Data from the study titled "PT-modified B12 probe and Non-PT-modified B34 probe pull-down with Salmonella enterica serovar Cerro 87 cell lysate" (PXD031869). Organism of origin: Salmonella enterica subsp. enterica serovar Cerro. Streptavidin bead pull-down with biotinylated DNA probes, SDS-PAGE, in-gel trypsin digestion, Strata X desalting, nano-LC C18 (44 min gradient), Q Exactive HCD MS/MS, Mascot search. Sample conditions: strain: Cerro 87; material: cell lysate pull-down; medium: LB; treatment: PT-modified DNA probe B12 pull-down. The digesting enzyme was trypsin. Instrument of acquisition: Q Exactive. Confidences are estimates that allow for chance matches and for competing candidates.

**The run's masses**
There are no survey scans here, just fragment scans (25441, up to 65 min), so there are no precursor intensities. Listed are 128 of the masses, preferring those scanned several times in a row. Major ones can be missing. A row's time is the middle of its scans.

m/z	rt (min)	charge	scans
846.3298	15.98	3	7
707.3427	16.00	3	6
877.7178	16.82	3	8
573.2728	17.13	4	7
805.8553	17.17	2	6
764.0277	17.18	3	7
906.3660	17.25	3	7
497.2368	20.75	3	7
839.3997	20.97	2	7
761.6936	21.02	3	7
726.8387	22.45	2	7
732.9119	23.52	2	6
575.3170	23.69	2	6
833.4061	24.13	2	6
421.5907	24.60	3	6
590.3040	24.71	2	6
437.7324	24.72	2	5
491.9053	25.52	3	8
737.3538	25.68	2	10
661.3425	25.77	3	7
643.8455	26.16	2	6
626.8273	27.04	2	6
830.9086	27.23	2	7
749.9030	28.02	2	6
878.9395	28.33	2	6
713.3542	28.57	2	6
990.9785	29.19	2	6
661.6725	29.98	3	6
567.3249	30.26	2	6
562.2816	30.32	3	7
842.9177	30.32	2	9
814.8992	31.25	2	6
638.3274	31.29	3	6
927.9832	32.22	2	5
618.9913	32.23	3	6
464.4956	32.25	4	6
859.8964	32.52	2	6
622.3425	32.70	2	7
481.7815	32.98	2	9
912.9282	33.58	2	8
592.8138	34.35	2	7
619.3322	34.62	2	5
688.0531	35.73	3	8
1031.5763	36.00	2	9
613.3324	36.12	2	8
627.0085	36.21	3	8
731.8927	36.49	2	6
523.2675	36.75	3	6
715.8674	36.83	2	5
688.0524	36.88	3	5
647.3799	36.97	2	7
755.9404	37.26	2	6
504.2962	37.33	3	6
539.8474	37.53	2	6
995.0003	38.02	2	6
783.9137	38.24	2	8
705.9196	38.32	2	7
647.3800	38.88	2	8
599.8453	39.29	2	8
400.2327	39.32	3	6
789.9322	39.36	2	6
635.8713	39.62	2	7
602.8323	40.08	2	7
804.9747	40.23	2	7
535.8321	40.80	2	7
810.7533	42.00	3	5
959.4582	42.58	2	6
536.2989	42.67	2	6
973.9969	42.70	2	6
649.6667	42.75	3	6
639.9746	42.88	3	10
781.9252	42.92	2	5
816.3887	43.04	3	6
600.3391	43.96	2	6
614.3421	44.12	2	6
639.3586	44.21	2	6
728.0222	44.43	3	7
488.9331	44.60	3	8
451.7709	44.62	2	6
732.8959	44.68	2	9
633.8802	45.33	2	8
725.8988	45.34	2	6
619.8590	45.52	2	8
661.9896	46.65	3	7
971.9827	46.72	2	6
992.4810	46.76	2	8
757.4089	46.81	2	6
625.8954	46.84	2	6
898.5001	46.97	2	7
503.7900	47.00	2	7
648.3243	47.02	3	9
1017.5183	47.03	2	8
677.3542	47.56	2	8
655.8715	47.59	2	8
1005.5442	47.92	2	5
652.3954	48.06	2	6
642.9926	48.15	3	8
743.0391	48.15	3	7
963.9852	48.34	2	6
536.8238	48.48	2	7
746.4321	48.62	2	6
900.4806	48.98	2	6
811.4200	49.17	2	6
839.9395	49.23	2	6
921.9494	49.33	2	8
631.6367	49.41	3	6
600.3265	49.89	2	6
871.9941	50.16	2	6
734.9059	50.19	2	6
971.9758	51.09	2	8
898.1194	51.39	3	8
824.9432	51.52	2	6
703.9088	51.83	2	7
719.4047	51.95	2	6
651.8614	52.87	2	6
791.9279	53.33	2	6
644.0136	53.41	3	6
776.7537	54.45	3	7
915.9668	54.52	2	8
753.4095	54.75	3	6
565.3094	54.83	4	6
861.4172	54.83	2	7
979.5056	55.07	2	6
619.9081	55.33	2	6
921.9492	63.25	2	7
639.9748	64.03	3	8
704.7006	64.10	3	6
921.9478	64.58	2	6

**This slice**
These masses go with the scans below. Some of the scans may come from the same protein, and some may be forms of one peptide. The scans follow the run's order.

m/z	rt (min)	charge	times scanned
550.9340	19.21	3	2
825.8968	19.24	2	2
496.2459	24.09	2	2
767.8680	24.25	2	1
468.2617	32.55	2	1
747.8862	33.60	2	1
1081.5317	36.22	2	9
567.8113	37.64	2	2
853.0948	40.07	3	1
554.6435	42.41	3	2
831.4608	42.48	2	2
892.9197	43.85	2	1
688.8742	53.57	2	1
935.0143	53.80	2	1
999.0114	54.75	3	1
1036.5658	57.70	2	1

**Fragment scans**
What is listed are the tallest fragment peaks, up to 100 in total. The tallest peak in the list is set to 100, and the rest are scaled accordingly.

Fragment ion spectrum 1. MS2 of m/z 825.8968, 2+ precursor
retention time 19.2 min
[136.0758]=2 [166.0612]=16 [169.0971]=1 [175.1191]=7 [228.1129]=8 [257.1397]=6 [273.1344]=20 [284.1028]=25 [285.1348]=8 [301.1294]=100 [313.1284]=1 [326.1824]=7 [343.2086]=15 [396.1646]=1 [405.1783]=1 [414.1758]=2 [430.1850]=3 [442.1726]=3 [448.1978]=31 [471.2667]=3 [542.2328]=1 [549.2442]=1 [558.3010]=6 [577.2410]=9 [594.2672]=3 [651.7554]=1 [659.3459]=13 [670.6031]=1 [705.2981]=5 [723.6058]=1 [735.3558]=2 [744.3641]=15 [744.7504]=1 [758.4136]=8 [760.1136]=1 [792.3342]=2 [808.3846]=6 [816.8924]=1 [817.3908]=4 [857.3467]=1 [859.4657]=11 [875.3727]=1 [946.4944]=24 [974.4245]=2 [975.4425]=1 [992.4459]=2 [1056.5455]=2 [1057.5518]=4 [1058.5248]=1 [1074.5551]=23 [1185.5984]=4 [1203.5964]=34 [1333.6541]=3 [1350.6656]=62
Candidate peptides:
- YHFEQSTVTSQPAR (prob. 0.99)
Source protein: Cytochrome bd-I ubiquinol oxidase subunit CydA (cydA, A0A2T9QAF5)
Peak annotations:
* 136.0758 = Imm-Y
* 169.0971 = int. PA
* 175.1191 = y1
* 257.1397 = int. HF-CO
* 273.1344 = a2
* 285.1348 = int. HF
* 301.1294 = b2
* 326.1824 = y3-NH3
* 343.2086 = y3
* 396.1646 = int. HFE-H2O
* 405.1783 = int. FEQ
* 414.1758 = int. HFE
* 430.1850 = b3-H2O
* 448.1978 = b3
* 471.2667 = y4
* 542.2328 = int. HFEQ
* 549.2442 = a4
* 558.3010 = y5
* 577.2410 = b4
* 659.3459 = y6
* 705.2981 = b5
* 735.3558 = y13-H2O++
* 744.3641 = y13++
* 758.4136 = y7
* 792.3342 = b6
* 816.8924 = p-H2O++
* 817.3908 = p-NH3++
* 859.4657 = y8
* 875.3727 = b7-H2O
* 946.4944 = y9
* 992.4459 = b8
* 1056.5455 = y10-H2O
* 1074.5551 = y10
* 1203.5964 = y11
* 1350.6656 = y12

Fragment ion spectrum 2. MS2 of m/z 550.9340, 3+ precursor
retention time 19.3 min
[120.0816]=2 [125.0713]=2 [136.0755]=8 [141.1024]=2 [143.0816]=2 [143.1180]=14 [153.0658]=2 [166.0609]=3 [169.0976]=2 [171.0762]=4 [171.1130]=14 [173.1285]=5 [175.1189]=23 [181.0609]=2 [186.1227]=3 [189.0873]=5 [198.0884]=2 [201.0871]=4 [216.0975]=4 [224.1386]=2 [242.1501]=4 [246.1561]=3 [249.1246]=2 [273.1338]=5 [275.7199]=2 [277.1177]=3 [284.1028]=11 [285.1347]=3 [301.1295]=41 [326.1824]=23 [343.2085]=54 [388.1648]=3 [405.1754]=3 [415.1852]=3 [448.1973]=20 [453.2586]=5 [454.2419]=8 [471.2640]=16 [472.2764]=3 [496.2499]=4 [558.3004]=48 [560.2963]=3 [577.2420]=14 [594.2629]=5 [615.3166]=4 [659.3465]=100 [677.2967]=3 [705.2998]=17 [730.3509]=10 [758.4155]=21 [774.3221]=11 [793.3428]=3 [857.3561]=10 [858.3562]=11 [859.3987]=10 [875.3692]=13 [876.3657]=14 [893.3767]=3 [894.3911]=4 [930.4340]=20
The same neutral mass as scan 1, at another charge and at about the same time. The peaks in common include that scan's b4, b5, y1, y3, y4, y5, y6 and y7.
Candidate peptides:
- YHFEQSTVTSQPAR (prob. 0.99)
Source protein: Cytochrome bd-I ubiquinol oxidase subunit CydA (cydA, A0A2T9QAF5)
Peak annotations:
* 120.0816 = Imm-F
* 136.0755 = Imm-Y
* 141.1024 = int. PA-CO
* 169.0976 = int. PA
* 171.0762 = int. ST-H2O
* 175.1189 = y1
* 189.0873 = int. ST
* 198.0884 = int. QS-H2O
* 216.0975 = int. QS
* 246.1561 = y2
* 249.1246 = int. FE-CO
* 273.1338 = a2
* 277.1177 = int. FE
* 285.1347 = int. HF
* 301.1295 = b2
* 326.1824 = y3-NH3
* 343.2085 = y3
* 405.1754 = int. FEQ
* 448.1973 = b3
* 453.2586 = y4-H2O
* 454.2419 = y4-NH3
* 471.2640 = y4
* 558.3004 = y5
* 577.2420 = b4
* 659.3465 = y6
* 705.2998 = b5
* 758.4155 = y7
* 774.3221 = b6-H2O
* 875.3692 = b7-H2O
* 876.3657 = b7-H2O iso1
* 893.3767 = b7

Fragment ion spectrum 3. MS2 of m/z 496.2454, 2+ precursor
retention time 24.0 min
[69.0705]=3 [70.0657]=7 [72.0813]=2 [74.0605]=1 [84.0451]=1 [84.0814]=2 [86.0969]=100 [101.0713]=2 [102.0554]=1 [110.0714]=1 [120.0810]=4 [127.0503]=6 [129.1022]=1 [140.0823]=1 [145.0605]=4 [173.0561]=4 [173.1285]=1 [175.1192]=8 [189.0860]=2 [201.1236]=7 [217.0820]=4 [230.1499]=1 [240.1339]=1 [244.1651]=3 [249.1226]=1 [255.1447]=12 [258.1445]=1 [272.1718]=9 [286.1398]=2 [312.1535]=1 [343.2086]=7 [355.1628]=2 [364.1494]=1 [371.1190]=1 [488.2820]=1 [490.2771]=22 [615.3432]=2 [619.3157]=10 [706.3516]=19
Candidate peptides:
- GDISEFAPR (prob. 0.99)
Source protein: Polyribonucleotide nucleotidyltransferase (pnp, Q8ZLT3)
Peak annotations:
* 70.0657 = Imm-P
* 84.0451 = Imm-E-H2O
* 86.0969 = Imm-L/I
* 102.0554 = Imm-E
* 120.0810 = Imm-F
* 145.0605 = a2
* 173.0561 = b2
* 173.1285 = int. IS-CO
* 175.1192 = y1
* 189.0860 = int. SE-CO
* 201.1236 = int. IS
* 217.0820 = int. SE
* 255.1447 = y2-NH3
* 258.1445 = a3
* 272.1718 = y2
* 286.1398 = b3
* 343.2086 = y3
* 355.1628 = b4-H2O
* 364.1494 = int. SEF
* 490.2771 = y4
* 619.3157 = y5
* 706.3516 = y6

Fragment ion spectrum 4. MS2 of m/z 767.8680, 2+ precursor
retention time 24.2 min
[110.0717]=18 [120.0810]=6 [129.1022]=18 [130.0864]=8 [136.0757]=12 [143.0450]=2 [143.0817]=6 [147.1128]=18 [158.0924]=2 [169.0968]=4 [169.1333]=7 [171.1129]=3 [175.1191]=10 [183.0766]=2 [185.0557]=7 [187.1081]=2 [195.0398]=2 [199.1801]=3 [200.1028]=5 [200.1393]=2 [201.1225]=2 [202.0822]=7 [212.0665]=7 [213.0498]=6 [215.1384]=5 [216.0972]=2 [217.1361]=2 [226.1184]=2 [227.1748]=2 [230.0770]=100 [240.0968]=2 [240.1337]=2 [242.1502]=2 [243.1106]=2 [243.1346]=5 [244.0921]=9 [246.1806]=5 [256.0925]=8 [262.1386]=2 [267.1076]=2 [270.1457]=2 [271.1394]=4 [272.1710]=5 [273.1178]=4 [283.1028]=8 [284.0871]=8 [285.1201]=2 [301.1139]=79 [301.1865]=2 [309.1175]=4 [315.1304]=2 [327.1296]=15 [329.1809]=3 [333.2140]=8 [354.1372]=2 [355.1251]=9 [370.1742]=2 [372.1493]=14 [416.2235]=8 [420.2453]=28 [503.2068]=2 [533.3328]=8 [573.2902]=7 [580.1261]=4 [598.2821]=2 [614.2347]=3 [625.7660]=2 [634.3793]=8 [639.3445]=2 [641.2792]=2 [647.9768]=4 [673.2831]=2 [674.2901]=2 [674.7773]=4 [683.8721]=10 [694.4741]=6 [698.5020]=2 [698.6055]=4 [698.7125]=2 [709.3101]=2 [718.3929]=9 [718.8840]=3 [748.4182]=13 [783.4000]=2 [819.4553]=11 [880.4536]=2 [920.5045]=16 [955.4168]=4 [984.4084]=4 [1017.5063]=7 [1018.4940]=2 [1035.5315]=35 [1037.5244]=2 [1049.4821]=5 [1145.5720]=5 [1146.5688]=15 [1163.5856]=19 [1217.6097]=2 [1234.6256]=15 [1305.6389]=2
Candidate peptides:
- DNAAQDTANTISSVK (prob. 0.99)
Source protein: Chaperone protein HscA (hscA, Q8ZN42)
Peak annotations:
* 129.1022 = y1-H2O
* 130.0864 = y1-NH3
* 143.0817 = int. AA
* 147.1128 = y1
* 169.0968 = int. SV-H2O
* 187.1081 = int. SV
* 200.1028 = int. AQ
* 201.1225 = int. IS
* 202.0822 = a2
* 212.0665 = b2-H2O
* 213.0498 = b2-NH3
* 215.1384 = int. TI
* 216.0972 = int. NT
* 230.0770 = b2
* 244.0921 = int. QD
* 246.1806 = y2
* 271.1394 = int. AAQ
* 273.1178 = a3
* 283.1028 = b3-H2O
* 284.0871 = b3-NH3
* 301.1139 = b3
* 315.1304 = int. AQD
* 329.1809 = int. NTI
* 333.2140 = y3
* 354.1372 = b4-H2O
* 355.1251 = b4-NH3
* 372.1493 = b4
* 420.2453 = y4
* 533.3328 = y5
* 573.2902 = y11-H2O++
* 634.3793 = y6
* 748.4182 = y7
* 819.4553 = y8
* 920.5045 = y9
* 984.4084 = b10-H2O
* 1035.5315 = y10
* 1145.5720 = y11-H2O
* 1146.5688 = y11-NH3
* 1163.5856 = y11
* 1217.6097 = y12-NH3
* 1234.6256 = y12

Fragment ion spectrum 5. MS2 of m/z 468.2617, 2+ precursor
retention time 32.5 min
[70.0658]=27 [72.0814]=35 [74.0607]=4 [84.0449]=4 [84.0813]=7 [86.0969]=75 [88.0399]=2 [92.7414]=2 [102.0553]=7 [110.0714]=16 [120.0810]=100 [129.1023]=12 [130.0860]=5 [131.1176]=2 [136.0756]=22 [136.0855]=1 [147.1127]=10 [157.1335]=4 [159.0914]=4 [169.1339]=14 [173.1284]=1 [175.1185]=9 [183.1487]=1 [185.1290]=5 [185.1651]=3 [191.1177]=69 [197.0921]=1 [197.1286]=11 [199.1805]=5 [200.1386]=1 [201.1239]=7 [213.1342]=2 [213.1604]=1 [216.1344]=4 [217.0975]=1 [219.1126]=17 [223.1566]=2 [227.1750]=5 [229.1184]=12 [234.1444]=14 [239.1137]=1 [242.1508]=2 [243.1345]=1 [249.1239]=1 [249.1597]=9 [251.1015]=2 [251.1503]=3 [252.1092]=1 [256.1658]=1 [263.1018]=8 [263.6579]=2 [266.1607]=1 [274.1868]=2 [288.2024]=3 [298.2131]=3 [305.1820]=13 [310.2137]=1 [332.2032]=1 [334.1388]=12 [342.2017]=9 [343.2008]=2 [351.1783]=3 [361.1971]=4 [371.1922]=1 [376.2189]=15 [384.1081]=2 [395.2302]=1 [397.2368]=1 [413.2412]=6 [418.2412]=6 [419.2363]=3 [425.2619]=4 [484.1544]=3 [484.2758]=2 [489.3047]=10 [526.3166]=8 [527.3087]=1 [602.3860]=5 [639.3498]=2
Candidate peptides:
- AFDLLAASK (prob. 0.99)
Source protein: Probable cobalt-factor III C(17)-methyltransferase (cbiH, Q05590)
Peak annotations:
* 84.0813 = Imm-K-NH3
* 86.0969 = Imm-L/I
* 88.0399 = Imm-D
* 120.0810 = Imm-F
* 129.1023 = y1-H2O
* 130.0860 = y1-NH3
* 147.1127 = y1
* 157.1335 = int. LA-CO
* 185.1290 = int. LA
* 191.1177 = a2
* 199.1805 = int. LL-CO
* 201.1239 = int. DL-CO
* 216.1344 = y2-H2O
* 219.1126 = b2
* 227.1750 = int. LL
* 229.1184 = int. DL
* 234.1444 = y2
* 256.1658 = int. LAA
* 263.1018 = int. FD
* 298.2131 = int. LLA
* 305.1820 = y3
* 334.1388 = b3
* 342.2017 = int. DLL
* 376.2189 = y4
* 413.2412 = int. DLLA
* 489.3047 = y5
* 602.3860 = y6

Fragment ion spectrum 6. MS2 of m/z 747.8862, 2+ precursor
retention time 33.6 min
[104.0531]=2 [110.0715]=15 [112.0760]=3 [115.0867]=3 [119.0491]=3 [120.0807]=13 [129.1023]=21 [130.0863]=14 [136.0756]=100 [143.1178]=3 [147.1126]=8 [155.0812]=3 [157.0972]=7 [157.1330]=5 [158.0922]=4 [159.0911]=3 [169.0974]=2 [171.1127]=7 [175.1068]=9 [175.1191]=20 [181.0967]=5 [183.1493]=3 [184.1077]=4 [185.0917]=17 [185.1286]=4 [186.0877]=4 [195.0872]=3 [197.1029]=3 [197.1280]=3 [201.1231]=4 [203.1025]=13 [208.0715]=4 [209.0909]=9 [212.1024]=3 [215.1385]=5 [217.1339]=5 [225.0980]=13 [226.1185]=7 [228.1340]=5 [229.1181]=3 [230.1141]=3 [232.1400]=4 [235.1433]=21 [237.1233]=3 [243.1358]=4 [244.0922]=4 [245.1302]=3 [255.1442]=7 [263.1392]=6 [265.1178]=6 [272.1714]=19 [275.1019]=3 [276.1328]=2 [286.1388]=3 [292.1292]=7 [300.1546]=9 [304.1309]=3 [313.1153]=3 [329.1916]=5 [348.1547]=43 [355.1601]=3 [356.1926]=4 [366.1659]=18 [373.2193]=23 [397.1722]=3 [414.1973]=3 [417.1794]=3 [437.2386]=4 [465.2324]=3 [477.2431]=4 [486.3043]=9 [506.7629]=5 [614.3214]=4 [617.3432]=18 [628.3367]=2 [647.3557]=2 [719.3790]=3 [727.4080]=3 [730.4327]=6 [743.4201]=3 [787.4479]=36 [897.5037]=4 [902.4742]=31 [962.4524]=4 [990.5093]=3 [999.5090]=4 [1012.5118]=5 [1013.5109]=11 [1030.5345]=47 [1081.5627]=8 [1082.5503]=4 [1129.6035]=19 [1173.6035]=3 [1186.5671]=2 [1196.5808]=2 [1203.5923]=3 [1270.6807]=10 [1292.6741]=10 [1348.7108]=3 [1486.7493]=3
Candidate peptides:
- TTYVQDGLMITPR (prob. 0.99)
Source protein: Probable cobalt-factor III C(17)-methyltransferase (cbiH, Q05590)
Peak annotations:
* 104.0531 = Imm-M
* 136.0756 = Imm-Y
* 143.1178 = int. GL-CO
* 158.0922 = y1-NH3
* 171.1127 = int. GL
* 175.1068 = a2
* 175.1191 = y1
* 185.0917 = b2-H2O
* 197.1280 = int. IT-H2O
* 203.1025 = b2
* 215.1385 = int. IT
* 228.1340 = int. VQ
* 235.1433 = int. YV-CO
* 237.1233 = int. TY-CO
* 244.0922 = int. QD
* 245.1302 = int. LM
* 255.1442 = y2-NH3
* 263.1392 = int. YV
* 265.1178 = int. TY
* 272.1714 = y2
* 286.1388 = int. DGL
* 348.1547 = b3-H2O
* 356.1926 = y3-NH3
* 366.1659 = b3
* 373.2193 = y3
* 414.1973 = int. QDGL
* 417.1794 = int. DGLM
* 437.2386 = a4
* 465.2324 = b4
* 486.3043 = y4
* 506.7629 = y9-H2O++
* 617.3432 = y5
* 730.4327 = y6
* 787.4479 = y7
* 902.4742 = y8
* 1013.5109 = y9-NH3
* 1030.5345 = y9
* 1129.6035 = y10
* 1292.6741 = y11

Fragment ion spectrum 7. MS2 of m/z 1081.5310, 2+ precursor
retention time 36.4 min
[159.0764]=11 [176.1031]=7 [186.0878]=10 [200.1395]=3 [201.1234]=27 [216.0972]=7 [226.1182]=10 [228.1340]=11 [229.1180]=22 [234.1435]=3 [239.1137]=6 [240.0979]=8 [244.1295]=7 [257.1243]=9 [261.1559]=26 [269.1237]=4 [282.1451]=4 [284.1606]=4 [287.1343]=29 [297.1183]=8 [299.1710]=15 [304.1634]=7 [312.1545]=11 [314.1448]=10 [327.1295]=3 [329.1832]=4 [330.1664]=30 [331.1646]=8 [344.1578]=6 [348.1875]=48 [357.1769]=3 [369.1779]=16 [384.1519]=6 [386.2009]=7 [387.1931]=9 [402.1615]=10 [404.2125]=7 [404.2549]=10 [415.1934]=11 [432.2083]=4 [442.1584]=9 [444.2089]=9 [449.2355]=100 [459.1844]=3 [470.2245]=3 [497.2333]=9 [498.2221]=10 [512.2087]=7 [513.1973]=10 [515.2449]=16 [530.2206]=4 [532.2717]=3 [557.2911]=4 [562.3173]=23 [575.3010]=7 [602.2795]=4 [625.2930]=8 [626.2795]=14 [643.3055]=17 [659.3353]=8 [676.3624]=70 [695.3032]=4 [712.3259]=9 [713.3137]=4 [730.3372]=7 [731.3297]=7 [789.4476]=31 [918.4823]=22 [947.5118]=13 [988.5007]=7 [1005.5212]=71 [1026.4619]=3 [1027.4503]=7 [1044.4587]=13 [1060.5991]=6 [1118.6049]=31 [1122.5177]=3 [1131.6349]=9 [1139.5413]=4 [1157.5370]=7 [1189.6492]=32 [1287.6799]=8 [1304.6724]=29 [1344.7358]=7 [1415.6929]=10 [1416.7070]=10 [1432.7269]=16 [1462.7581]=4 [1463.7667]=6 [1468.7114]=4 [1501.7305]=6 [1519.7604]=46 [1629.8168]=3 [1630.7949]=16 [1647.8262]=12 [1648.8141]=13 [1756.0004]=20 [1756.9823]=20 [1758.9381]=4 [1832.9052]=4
Candidate peptides: unassigned

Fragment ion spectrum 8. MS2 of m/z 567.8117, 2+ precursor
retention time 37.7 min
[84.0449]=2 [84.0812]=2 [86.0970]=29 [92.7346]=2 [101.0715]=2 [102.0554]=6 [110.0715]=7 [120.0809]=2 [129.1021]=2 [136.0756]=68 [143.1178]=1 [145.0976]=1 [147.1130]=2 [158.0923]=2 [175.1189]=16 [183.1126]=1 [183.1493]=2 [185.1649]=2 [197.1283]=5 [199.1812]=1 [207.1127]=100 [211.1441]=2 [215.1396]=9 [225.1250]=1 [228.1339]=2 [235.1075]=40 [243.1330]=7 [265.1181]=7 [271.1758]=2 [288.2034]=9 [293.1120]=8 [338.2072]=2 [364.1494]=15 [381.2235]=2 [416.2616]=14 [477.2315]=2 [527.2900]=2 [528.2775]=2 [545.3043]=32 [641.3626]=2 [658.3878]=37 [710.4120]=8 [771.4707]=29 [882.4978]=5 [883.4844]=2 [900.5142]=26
Candidate peptides:
- AYELLEQLR (prob. 0.99)
Source protein: Cytochrome bd-I ubiquinol oxidase subunit CydA (cydA, A0A2T9QAF5)
Peak annotations:
* 84.0449 = Imm-E-H2O
* 86.0970 = Imm-L/I
* 101.0715 = Imm-Q
* 102.0554 = Imm-E
* 136.0756 = Imm-Y
* 158.0923 = y1-NH3
* 175.1189 = y1
* 207.1127 = a2
* 215.1396 = int. EL-CO
* 225.1250 = int. EL-H2O
* 235.1075 = b2
* 243.1330 = int. EL
* 265.1181 = int. YE-CO
* 271.1758 = y2-NH3
* 288.2034 = y2
* 293.1120 = int. YE
* 364.1494 = b3
* 416.2616 = y3
* 477.2315 = b4
* 527.2900 = y4-H2O
* 528.2775 = y4-NH3
* 545.3043 = y4
* 641.3626 = y5-NH3
* 658.3878 = y5
* 771.4707 = y6
* 882.4978 = y7-H2O
* 883.4844 = y7-NH3
* 900.5142 = y7

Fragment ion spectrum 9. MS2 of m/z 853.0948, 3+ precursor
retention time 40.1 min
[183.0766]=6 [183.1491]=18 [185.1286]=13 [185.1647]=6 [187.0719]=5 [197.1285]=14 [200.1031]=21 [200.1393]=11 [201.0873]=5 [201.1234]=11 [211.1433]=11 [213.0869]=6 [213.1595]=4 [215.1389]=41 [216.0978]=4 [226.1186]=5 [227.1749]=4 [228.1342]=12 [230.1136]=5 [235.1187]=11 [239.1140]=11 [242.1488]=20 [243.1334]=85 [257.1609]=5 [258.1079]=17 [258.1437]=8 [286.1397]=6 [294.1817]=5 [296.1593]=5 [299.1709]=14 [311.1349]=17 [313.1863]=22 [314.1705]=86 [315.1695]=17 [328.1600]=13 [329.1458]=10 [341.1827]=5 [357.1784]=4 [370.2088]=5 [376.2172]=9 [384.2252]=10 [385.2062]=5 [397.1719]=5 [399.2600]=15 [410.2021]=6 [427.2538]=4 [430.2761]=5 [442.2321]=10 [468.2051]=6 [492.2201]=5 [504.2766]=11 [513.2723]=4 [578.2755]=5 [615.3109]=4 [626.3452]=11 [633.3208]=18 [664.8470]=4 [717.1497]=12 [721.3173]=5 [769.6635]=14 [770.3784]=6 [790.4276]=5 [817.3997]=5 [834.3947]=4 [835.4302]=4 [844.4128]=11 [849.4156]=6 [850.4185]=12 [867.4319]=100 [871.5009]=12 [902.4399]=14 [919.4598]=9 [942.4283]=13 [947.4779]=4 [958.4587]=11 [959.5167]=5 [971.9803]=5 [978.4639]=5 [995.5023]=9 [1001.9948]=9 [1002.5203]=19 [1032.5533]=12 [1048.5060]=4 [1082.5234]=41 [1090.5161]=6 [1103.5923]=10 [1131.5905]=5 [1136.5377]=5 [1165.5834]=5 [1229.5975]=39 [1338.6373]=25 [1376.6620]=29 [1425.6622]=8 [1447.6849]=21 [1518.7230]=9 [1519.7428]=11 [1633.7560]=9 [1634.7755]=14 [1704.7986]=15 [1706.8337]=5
Candidate peptides:
- LEALQAQVADAAFFSQPHEQTQK (prob. 0.99)
Source protein: ATP-binding protein Uup (uup, A0A2T9Q5Z4)
Peak annotations:
* 183.0766 = int. EA-H2O
* 185.1286 = int. AL
* 187.0719 = int. AD
* 200.1031 = int. QA
* 200.1393 = int. QV-CO
* 201.0873 = int. EA
* 215.1389 = a2
* 216.0978 = int. SQ
* 226.1186 = int. QP
* 228.1342 = int. QV
* 230.1136 = int. QT
* 235.1187 = int. PH
* 242.1488 = int. LQ
* 243.1334 = b2
* 257.1609 = y2-H2O
* 258.1079 = int. EQ
* 258.1437 = y2-NH3
* 286.1397 = int. VAD
* 296.1593 = b3-H2O
* 299.1709 = int. AQV
* 313.1863 = int. ALQ
* 314.1705 = b3
* 328.1600 = int. QAQ
* 329.1458 = int. ADAA
* 357.1784 = int. VADA
* 370.2088 = int. AQVA
* 376.2172 = y3
* 384.2252 = int. ALQA
* 399.2600 = a4
* 427.2538 = b4
* 442.2321 = int. EALQ
* 492.2201 = int. QPHE
* 504.2766 = y4
* 615.3109 = y10++
* 626.3452 = b6
* 633.3208 = y5
* 770.3784 = y6
* 817.3997 = y14++
* 849.4156 = y7-H2O
* 850.4185 = y7-NH3
* 867.4319 = y7
* 902.4399 = y16++
* 978.4639 = y8-NH3
* 995.5023 = y8
* 1001.9948 = y18++
* 1082.5234 = y9
* 1229.5975 = y10
* 1376.6620 = y11
* 1447.6849 = y12
* 1518.7230 = y13
* 1633.7560 = y14
* 1704.7986 = y15

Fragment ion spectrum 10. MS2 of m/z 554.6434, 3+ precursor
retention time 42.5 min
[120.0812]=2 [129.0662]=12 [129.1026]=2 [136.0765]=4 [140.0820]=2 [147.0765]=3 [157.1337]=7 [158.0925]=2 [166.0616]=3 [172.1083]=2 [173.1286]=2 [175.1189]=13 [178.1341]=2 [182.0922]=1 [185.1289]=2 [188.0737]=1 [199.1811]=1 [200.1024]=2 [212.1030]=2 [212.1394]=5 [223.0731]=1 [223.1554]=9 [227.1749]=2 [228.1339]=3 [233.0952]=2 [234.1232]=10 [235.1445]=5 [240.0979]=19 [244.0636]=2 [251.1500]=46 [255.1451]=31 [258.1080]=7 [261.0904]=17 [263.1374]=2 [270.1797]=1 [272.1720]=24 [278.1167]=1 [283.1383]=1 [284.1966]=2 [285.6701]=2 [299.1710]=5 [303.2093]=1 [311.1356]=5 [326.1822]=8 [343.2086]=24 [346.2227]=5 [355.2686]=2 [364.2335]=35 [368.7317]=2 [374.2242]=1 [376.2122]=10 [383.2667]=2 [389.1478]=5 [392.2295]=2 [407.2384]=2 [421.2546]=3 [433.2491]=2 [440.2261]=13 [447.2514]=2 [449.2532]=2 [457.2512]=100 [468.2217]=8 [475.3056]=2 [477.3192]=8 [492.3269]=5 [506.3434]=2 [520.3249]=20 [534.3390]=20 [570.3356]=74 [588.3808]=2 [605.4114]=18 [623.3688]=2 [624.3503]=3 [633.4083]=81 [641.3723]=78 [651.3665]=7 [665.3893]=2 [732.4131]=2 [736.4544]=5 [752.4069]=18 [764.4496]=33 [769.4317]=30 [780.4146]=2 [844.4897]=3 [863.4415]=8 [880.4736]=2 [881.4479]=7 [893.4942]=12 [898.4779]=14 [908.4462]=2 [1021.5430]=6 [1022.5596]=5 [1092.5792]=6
Candidate peptides:
- LHILGVMEQAINAPR (prob. 0.99)
Source protein: Polyribonucleotide nucleotidyltransferase (pnp, Q8ZLT3)
Peak annotations:
* 157.1337 = int. AI-CO
* 158.0925 = y1-NH3
* 172.1083 = y3++
* 175.1189 = y1
* 185.1289 = int. AI
* 199.1811 = int. IL-CO
* 200.1024 = int. QA
* 223.1554 = a2
* 227.1749 = int. IL
* 228.1339 = int. IN
* 233.0952 = int. ME-CO
* 240.0979 = int. EQ-H2O
* 251.1500 = b2
* 255.1451 = y2-NH3
* 258.1080 = int. EQ
* 261.0904 = int. ME
* 270.1797 = int. LGV
* 272.1720 = y2
* 283.1383 = int. NAP
* 284.1966 = int. ILG
* 285.6701 = y5++
* 299.1710 = int. AIN
* 326.1822 = y3-NH3
* 343.2086 = y3
* 346.2227 = b3-H2O
* 364.2335 = b3
* 383.2667 = int. ILGV
* 389.1478 = int. MEQ
* 421.2546 = int. HILG
* 440.2261 = y4-NH3
* 447.2514 = b8++
* 457.2512 = y4
* 477.3192 = b4
* 506.3434 = a5
* 534.3390 = b5
* 570.3356 = y5
* 605.4114 = a6
* 624.3503 = y6-NH3
* 633.4083 = b6
* 641.3723 = y6
* 736.4544 = a7
* 752.4069 = y7-NH3
* 764.4496 = b7
* 769.4317 = y7
* 881.4479 = y8-NH3
* 893.4942 = b8
* 898.4779 = y8
* 1021.5430 = b9
* 1092.5792 = b10

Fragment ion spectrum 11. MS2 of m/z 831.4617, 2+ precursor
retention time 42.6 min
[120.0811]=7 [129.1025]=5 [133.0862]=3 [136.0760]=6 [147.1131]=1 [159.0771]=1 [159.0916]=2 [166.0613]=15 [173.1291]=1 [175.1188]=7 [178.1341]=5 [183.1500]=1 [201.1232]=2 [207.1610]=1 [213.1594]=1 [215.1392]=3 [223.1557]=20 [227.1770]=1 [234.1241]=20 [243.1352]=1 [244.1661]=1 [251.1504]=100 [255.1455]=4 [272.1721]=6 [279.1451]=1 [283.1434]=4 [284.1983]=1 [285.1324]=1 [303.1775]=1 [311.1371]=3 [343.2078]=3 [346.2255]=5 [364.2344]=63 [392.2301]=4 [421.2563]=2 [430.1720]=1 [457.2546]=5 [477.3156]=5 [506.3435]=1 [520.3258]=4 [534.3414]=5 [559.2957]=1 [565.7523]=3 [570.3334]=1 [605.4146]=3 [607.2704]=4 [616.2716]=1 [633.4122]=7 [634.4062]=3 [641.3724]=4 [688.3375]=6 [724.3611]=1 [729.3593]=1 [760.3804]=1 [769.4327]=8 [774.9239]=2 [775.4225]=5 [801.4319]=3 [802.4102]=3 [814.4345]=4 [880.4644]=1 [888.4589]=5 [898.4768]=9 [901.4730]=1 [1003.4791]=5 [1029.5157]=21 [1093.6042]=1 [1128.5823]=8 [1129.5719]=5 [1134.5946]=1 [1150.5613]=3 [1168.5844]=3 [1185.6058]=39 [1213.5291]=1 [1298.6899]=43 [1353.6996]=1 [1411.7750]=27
Same neutral mass as scan 10, at another charge and at about the same time. Shared peaks include that scan's y1, y2, y3, y4, y5, y6, y7 and y8.
Candidate peptides:
- LHILGVMEQAINAPR (prob. 0.99)
Source protein: Polyribonucleotide nucleotidyltransferase (pnp, Q8ZLT3)
Peak annotations:
* 175.1188 = y1
* 223.1557 = a2
* 227.1770 = int. IL
* 251.1504 = b2
* 255.1455 = y2-NH3
* 272.1721 = y2
* 284.1983 = int. ILG
* 343.2078 = y3
* 346.2255 = b3-H2O
* 364.2344 = b3
* 421.2563 = int. HILG
* 457.2546 = y4
* 477.3156 = b4
* 506.3435 = a5
* 534.3414 = b5
* 570.3334 = y5
* 605.4146 = a6
* 633.4122 = b6
* 641.3724 = y6
* 769.4327 = y7
* 774.9239 = y14++
* 880.4644 = y8-H2O
* 898.4768 = y8
* 1029.5157 = y9
* 1128.5823 = y10
* 1168.5844 = y11-NH3
* 1185.6058 = y11
* 1298.6899 = y12
* 1411.7750 = y13

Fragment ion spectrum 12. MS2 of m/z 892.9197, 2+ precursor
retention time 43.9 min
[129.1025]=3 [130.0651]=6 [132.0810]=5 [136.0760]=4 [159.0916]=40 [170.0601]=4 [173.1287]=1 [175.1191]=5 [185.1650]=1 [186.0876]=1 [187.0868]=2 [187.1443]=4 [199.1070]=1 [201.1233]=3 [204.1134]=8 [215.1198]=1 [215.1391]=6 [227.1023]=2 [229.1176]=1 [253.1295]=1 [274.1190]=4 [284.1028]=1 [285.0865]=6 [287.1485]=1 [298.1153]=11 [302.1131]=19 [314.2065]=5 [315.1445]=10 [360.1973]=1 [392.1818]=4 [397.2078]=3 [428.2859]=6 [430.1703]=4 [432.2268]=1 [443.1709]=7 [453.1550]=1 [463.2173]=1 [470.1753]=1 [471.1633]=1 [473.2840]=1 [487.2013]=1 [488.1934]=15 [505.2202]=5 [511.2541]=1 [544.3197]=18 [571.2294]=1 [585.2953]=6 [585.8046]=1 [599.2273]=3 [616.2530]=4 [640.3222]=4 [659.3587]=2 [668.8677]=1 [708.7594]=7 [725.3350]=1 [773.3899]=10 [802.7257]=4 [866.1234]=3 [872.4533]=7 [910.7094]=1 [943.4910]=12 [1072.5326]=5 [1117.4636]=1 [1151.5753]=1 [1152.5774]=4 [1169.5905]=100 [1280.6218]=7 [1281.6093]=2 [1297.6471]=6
Candidate peptides:
- WDWQPEAVNDALNAR (prob. 0.99)
Source protein: Polyribonucleotide nucleotidyltransferase (pnp, Q8ZLT3)
Peak annotations:
* 159.0916 = Imm-W
* 175.1191 = y1
* 186.0876 = int. NA
* 199.1070 = int. PE-CO
* 227.1023 = int. PE
* 274.1190 = a2
* 284.1028 = b2-H2O
* 287.1485 = int. WQ-CO
* 302.1131 = b2
* 315.1445 = int. WQ
* 360.1973 = y3
* 397.2078 = int. PEAV
* 430.1703 = int. DWQ
* 470.1753 = b3-H2O
* 473.2840 = y4
* 488.1934 = b3
* 511.2541 = int. PEAVN
* 544.3197 = y5
* 585.2953 = y11++
* 599.2273 = b4-NH3
* 616.2530 = b4
* 640.3222 = y12-H2O++
* 659.3587 = y6
* 773.3899 = y7
* 872.4533 = y8
* 943.4910 = y9
* 1072.5326 = y10
* 1151.5753 = y11-H2O
* 1152.5774 = y11-NH3
* 1169.5905 = y11
* 1280.6218 = y12-NH3
* 1297.6471 = y12

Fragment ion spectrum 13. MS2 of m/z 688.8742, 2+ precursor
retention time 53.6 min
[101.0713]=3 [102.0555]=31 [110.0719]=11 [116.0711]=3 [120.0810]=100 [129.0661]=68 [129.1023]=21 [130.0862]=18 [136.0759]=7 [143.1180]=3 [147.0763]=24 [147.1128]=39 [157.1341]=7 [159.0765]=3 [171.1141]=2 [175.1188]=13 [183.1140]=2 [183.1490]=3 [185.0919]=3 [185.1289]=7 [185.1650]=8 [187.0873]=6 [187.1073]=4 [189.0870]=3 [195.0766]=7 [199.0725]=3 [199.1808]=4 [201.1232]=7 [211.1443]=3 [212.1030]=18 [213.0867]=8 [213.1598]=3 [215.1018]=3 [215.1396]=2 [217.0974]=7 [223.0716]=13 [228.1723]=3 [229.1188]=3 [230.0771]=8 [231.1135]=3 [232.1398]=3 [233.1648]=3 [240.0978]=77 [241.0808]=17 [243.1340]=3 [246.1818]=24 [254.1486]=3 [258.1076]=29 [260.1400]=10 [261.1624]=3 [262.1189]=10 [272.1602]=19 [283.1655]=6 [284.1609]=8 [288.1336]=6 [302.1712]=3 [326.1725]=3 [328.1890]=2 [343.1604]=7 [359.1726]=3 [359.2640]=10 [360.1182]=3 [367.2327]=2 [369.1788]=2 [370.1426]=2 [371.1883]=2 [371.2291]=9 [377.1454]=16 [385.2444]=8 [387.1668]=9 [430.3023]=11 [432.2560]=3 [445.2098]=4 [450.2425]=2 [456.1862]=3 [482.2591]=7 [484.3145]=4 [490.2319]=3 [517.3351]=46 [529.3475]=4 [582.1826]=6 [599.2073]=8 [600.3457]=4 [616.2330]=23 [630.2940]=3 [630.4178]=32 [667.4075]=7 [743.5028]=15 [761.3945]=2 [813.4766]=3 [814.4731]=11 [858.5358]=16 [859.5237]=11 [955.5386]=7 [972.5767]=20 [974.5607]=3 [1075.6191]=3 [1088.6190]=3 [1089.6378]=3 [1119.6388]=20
Candidate peptides:
- EQFNDLISALVK (prob. 0.99)
Source protein: Chaperone protein HscA (hscA, Q8ZN42)
Peak annotations:
* 101.0713 = Imm-Q
* 102.0555 = a1
* 120.0810 = Imm-F
* 129.1023 = y1-H2O
* 130.0862 = y1-NH3
* 147.1128 = y1
* 157.1341 = int. AL-CO
* 159.0765 = int. SA
* 183.1140 = int. IS-H2O
* 185.1289 = int. AL
* 185.1650 = int. LV-CO
* 201.1232 = int. IS
* 213.1598 = int. LV
* 228.1723 = y2-H2O
* 229.1188 = int. DL
* 230.0771 = int. ND
* 240.0978 = b2-H2O
* 241.0808 = b2-NH3
* 246.1818 = y2
* 254.1486 = int. ISA-H2O
* 258.1076 = b2
* 262.1189 = int. FN
* 272.1602 = int. ISA
* 343.1604 = int. NDL
* 359.2640 = y3
* 371.2291 = int. SALV
* 377.1454 = int. FND
* 385.2444 = int. LISA
* 387.1668 = b3-H2O
* 430.3023 = y4
* 490.2319 = int. FNDL
* 517.3351 = y5
* 616.2330 = b5-H2O
* 630.4178 = y6
* 743.5028 = y7
* 858.5358 = y8
* 955.5386 = y9-NH3
* 972.5767 = y9
* 1119.6388 = y10

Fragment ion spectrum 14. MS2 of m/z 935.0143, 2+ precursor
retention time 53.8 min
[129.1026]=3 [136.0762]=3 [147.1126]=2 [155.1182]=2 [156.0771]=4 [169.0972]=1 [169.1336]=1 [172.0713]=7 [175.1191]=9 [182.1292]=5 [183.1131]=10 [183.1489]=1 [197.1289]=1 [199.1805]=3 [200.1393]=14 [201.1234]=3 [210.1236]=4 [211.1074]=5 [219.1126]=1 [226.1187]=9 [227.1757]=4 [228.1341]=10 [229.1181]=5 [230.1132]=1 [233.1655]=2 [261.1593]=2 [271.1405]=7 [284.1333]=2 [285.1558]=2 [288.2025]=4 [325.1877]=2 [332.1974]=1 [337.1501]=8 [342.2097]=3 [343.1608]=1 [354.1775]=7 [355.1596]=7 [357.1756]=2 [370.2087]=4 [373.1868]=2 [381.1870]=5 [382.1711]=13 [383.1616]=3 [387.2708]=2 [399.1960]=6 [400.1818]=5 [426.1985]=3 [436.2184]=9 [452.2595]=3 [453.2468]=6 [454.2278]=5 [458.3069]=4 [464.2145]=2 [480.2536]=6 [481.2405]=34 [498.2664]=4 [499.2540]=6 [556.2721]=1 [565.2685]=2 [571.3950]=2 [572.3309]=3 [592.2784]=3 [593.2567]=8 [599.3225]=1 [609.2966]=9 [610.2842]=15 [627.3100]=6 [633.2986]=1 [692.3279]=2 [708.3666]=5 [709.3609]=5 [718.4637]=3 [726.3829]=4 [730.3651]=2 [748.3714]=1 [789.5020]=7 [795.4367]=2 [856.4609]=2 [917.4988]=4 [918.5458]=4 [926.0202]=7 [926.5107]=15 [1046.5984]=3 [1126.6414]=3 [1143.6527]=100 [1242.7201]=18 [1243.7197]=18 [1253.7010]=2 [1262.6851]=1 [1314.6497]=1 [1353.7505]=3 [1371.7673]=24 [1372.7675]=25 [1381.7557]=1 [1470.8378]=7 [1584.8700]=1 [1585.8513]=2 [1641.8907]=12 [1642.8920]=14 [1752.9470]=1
Candidate peptides: unidentified

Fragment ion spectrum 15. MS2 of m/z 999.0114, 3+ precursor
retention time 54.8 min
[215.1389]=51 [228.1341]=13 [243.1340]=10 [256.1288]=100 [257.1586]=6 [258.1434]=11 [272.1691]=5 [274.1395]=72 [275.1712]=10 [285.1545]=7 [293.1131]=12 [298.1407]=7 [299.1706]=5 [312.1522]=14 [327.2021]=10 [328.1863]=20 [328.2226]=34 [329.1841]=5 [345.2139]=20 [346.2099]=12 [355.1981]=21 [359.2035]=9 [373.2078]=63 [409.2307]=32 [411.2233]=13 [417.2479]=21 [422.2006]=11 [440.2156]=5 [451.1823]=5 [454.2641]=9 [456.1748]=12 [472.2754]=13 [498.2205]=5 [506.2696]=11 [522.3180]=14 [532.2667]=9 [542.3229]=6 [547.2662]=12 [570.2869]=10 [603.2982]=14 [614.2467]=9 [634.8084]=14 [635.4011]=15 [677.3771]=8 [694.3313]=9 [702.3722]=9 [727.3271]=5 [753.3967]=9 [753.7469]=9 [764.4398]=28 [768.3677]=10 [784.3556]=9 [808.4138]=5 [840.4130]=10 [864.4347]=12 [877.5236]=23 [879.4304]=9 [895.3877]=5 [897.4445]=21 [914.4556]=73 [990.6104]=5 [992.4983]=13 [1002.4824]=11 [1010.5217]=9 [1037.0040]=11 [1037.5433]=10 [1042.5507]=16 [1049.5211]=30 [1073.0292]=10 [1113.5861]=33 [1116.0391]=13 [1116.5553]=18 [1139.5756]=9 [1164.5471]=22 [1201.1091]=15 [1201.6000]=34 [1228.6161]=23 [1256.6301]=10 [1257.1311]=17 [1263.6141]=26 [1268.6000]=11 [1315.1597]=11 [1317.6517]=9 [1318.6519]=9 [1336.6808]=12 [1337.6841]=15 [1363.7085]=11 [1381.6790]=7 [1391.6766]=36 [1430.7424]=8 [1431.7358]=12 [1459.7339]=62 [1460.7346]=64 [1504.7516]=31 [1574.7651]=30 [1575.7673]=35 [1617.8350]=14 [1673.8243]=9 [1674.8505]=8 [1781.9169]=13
Candidate peptides: no confident match

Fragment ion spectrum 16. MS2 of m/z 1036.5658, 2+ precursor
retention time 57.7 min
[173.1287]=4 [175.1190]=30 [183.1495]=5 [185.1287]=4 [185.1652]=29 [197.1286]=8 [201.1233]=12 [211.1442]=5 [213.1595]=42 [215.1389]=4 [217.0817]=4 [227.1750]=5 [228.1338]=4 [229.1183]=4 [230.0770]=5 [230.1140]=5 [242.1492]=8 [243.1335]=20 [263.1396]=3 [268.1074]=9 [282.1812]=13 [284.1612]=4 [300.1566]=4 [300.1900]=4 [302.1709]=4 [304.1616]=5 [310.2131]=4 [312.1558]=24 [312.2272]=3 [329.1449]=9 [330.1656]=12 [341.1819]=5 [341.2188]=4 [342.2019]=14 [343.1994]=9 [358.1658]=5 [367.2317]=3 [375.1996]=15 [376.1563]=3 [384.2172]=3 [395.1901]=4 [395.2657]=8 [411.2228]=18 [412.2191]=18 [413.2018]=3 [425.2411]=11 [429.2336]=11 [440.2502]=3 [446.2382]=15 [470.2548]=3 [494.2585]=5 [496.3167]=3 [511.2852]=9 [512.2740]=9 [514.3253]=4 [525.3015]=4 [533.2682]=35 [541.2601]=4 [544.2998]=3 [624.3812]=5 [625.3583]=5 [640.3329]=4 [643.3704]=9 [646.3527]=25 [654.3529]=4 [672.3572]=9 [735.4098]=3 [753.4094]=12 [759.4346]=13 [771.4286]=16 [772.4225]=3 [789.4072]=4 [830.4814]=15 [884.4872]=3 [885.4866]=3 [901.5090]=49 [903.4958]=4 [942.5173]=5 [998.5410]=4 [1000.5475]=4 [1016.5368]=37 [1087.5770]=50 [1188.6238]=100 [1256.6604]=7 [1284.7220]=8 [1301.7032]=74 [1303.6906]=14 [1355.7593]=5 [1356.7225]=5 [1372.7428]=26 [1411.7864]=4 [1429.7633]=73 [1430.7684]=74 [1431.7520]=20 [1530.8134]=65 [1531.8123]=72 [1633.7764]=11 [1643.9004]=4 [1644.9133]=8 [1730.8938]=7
Candidate peptides:
- VLESLTGALTADAALLSAAER (prob. 0.99)
Source protein: Chaperone protein HscA (hscA, Q8ZN42)
Peak annotations:
* 173.1287 = int. SL-CO
* 175.1190 = y1
* 185.1287 = int. AL
* 185.1652 = a2
* 197.1286 = int. LT-H2O
* 201.1233 = int. SL
* 213.1595 = b2
* 215.1389 = int. LT
* 217.0817 = int. ES
* 227.1750 = int. LL
* 230.1140 = int. TGA
* 242.1492 = int. GAL
* 243.1335 = int. LE
* 284.1612 = int. SLT-H2O
* 302.1709 = int. SLT
* 304.1616 = y2
* 312.1558 = int. LES-H2O
* 329.1449 = int. ADAA
* 330.1656 = int. LES
* 342.2019 = b3
* 343.1994 = int. LTGA
* 375.1996 = y3
* 411.2228 = b4-H2O
* 429.2336 = b4
* 446.2382 = y4
* 533.2682 = y5
* 625.3583 = b6-H2O
* 643.3704 = b6
* 646.3527 = y6
* 753.4094 = b8-H2O
* 759.4346 = y7
* 771.4286 = b8
* 830.4814 = y8
* 884.4872 = y9-NH3
* 885.4866 = y9-NH3 iso1
* 901.5090 = y9
* 1016.5368 = y10
* 1087.5770 = y11
* 1188.6238 = y12
* 1301.7032 = y13
* 1372.7428 = y14
* 1429.7633 = y15
* 1430.7684 = y15 iso1
* 1530.8134 = y16
* 1531.8123 = y16 iso1
* 1643.9004 = y17

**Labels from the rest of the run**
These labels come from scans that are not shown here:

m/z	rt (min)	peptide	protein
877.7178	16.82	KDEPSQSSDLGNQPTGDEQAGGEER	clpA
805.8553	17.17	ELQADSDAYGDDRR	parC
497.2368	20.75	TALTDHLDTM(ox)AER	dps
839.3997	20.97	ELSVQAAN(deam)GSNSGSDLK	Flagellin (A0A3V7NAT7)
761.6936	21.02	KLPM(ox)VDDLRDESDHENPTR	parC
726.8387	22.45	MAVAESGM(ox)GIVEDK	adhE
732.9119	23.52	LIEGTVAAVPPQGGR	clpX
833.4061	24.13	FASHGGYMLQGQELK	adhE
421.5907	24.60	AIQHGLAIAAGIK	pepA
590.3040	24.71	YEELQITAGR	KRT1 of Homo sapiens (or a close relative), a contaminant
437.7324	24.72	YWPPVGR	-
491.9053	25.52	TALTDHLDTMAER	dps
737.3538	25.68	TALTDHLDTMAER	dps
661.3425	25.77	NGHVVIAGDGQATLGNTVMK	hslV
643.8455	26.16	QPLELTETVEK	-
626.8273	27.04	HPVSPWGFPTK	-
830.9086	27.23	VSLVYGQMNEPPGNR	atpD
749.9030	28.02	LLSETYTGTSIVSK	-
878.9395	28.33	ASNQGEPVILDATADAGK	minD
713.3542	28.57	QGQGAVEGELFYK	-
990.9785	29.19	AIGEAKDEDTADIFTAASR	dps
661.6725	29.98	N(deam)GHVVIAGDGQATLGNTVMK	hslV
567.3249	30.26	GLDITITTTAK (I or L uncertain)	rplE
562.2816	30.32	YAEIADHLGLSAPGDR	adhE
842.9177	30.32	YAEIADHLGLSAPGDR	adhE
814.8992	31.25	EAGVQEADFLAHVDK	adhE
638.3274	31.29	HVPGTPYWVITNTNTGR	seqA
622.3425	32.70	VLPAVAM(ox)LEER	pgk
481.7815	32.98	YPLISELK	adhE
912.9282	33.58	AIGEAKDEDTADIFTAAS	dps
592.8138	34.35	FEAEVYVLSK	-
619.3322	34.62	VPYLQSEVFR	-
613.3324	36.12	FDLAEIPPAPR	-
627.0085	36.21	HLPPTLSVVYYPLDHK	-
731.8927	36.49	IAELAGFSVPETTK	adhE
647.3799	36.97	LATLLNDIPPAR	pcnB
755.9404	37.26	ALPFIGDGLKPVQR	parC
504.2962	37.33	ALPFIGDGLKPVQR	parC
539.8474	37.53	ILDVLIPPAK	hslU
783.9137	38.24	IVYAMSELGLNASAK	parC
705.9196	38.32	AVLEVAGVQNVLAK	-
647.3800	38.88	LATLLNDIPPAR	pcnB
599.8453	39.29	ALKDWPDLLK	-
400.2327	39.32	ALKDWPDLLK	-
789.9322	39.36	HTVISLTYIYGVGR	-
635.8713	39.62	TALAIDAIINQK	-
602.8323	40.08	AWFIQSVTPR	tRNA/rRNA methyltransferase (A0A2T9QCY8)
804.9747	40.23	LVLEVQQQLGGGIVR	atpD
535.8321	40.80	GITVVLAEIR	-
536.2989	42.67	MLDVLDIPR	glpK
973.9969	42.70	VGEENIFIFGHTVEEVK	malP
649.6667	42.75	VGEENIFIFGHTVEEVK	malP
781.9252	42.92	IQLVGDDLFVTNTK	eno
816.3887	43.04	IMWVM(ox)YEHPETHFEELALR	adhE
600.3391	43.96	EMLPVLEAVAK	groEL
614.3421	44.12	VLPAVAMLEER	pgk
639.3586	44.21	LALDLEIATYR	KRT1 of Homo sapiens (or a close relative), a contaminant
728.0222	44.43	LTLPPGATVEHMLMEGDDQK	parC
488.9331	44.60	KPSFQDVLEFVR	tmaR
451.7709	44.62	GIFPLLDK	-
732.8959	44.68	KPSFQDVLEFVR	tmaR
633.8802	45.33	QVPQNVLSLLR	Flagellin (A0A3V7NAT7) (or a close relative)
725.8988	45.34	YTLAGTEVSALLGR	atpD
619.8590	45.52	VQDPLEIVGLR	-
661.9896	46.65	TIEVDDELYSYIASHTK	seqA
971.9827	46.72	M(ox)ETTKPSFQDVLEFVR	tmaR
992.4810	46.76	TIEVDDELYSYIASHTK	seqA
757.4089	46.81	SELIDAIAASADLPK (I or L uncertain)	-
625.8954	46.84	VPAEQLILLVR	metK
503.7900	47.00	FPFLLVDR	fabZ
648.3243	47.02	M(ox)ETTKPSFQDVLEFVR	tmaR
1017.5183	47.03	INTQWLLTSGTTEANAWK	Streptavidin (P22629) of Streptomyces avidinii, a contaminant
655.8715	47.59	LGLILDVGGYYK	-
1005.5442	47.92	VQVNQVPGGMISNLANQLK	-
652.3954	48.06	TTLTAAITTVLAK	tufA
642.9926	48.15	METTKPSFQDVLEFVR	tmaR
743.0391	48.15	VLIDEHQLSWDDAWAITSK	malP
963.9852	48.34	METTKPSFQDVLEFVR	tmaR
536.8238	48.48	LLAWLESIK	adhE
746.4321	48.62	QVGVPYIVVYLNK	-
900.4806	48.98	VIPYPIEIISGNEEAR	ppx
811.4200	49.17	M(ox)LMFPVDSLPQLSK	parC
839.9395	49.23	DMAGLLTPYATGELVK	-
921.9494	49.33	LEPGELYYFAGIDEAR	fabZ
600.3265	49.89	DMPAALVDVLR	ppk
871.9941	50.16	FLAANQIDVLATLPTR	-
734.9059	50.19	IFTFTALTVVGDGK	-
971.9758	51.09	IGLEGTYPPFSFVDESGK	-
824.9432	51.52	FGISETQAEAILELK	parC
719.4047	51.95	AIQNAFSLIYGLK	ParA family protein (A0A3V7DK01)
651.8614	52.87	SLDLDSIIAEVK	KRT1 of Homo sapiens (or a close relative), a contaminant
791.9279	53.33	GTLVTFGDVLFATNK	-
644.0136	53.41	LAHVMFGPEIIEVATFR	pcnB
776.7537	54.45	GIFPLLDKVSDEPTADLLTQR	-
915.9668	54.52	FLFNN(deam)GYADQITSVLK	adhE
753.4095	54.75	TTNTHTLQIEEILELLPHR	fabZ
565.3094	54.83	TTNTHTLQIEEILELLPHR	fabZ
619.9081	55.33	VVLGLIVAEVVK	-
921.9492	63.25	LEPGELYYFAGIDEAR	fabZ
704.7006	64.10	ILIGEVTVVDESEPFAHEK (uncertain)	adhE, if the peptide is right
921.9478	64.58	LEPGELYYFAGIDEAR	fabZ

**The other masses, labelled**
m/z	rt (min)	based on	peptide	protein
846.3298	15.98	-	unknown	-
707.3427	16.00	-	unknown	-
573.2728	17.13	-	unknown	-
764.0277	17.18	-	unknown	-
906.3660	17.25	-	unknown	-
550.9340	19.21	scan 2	YHFEQSTVTSQPAR	cydA
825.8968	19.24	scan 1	YHFEQSTVTSQPAR	cydA
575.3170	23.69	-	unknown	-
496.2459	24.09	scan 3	GDISEFAPR	pnp
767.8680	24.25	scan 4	DNAAQDTANTISSVK	hscA
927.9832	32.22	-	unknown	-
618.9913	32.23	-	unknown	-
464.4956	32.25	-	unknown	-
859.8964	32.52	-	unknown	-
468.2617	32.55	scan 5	AFDLLAASK	cbiH
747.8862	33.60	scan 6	TTYVQDGLMITPR	cbiH
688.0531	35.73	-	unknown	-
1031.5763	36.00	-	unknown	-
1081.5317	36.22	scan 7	unknown	-
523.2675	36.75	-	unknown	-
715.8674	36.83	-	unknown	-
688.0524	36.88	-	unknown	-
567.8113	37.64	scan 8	AYELLEQLR	cydA
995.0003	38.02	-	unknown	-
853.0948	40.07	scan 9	LEALQAQVADAAFFSQPHEQTQK	uup
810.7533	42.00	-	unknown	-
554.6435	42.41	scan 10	LHILGVMEQAINAPR	pnp
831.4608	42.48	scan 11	LHILGVMEQAINAPR	pnp
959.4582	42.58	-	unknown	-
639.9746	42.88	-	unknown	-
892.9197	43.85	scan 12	WDWQPEAVNDALNAR	pnp
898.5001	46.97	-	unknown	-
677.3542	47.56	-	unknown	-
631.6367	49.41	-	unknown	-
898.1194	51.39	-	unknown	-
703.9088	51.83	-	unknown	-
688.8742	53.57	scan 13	EQFNDLISALVK	hscA
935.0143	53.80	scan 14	unknown	-
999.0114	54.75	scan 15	unknown	-
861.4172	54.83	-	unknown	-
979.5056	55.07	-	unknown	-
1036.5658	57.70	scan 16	VLESLTGALTADAALLSAAER	hscA
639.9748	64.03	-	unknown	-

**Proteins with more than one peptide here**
- Scans 1, 2 and 8: 2 peptides of Cytochrome bd-I ubiquinol oxidase subunit CydA (cydA, A0A2T9QAF5). These scans cover residues 324-332 and 509-522 of its 522 residues.
- Scans 3, 10, 11 and 12: 3 peptides of Polyribonucleotide nucleotidyltransferase (pnp, Q8ZLT3). These scans cover residues 231-245 and 531-554 of its 711 residues.
- Scans 4, 13 and 16: 3 peptides of Chaperone protein HscA (hscA, Q8ZN42). These scans cover residues 72-86, 298-309 and 539-559 of its 616 residues.
- Scans 5 and 6: 2 peptides of Probable cobalt-factor III C(17)-methyltransferase (cbiH, Q05590). These scans cover residues 173-181 and 225-237 of its 241 residues.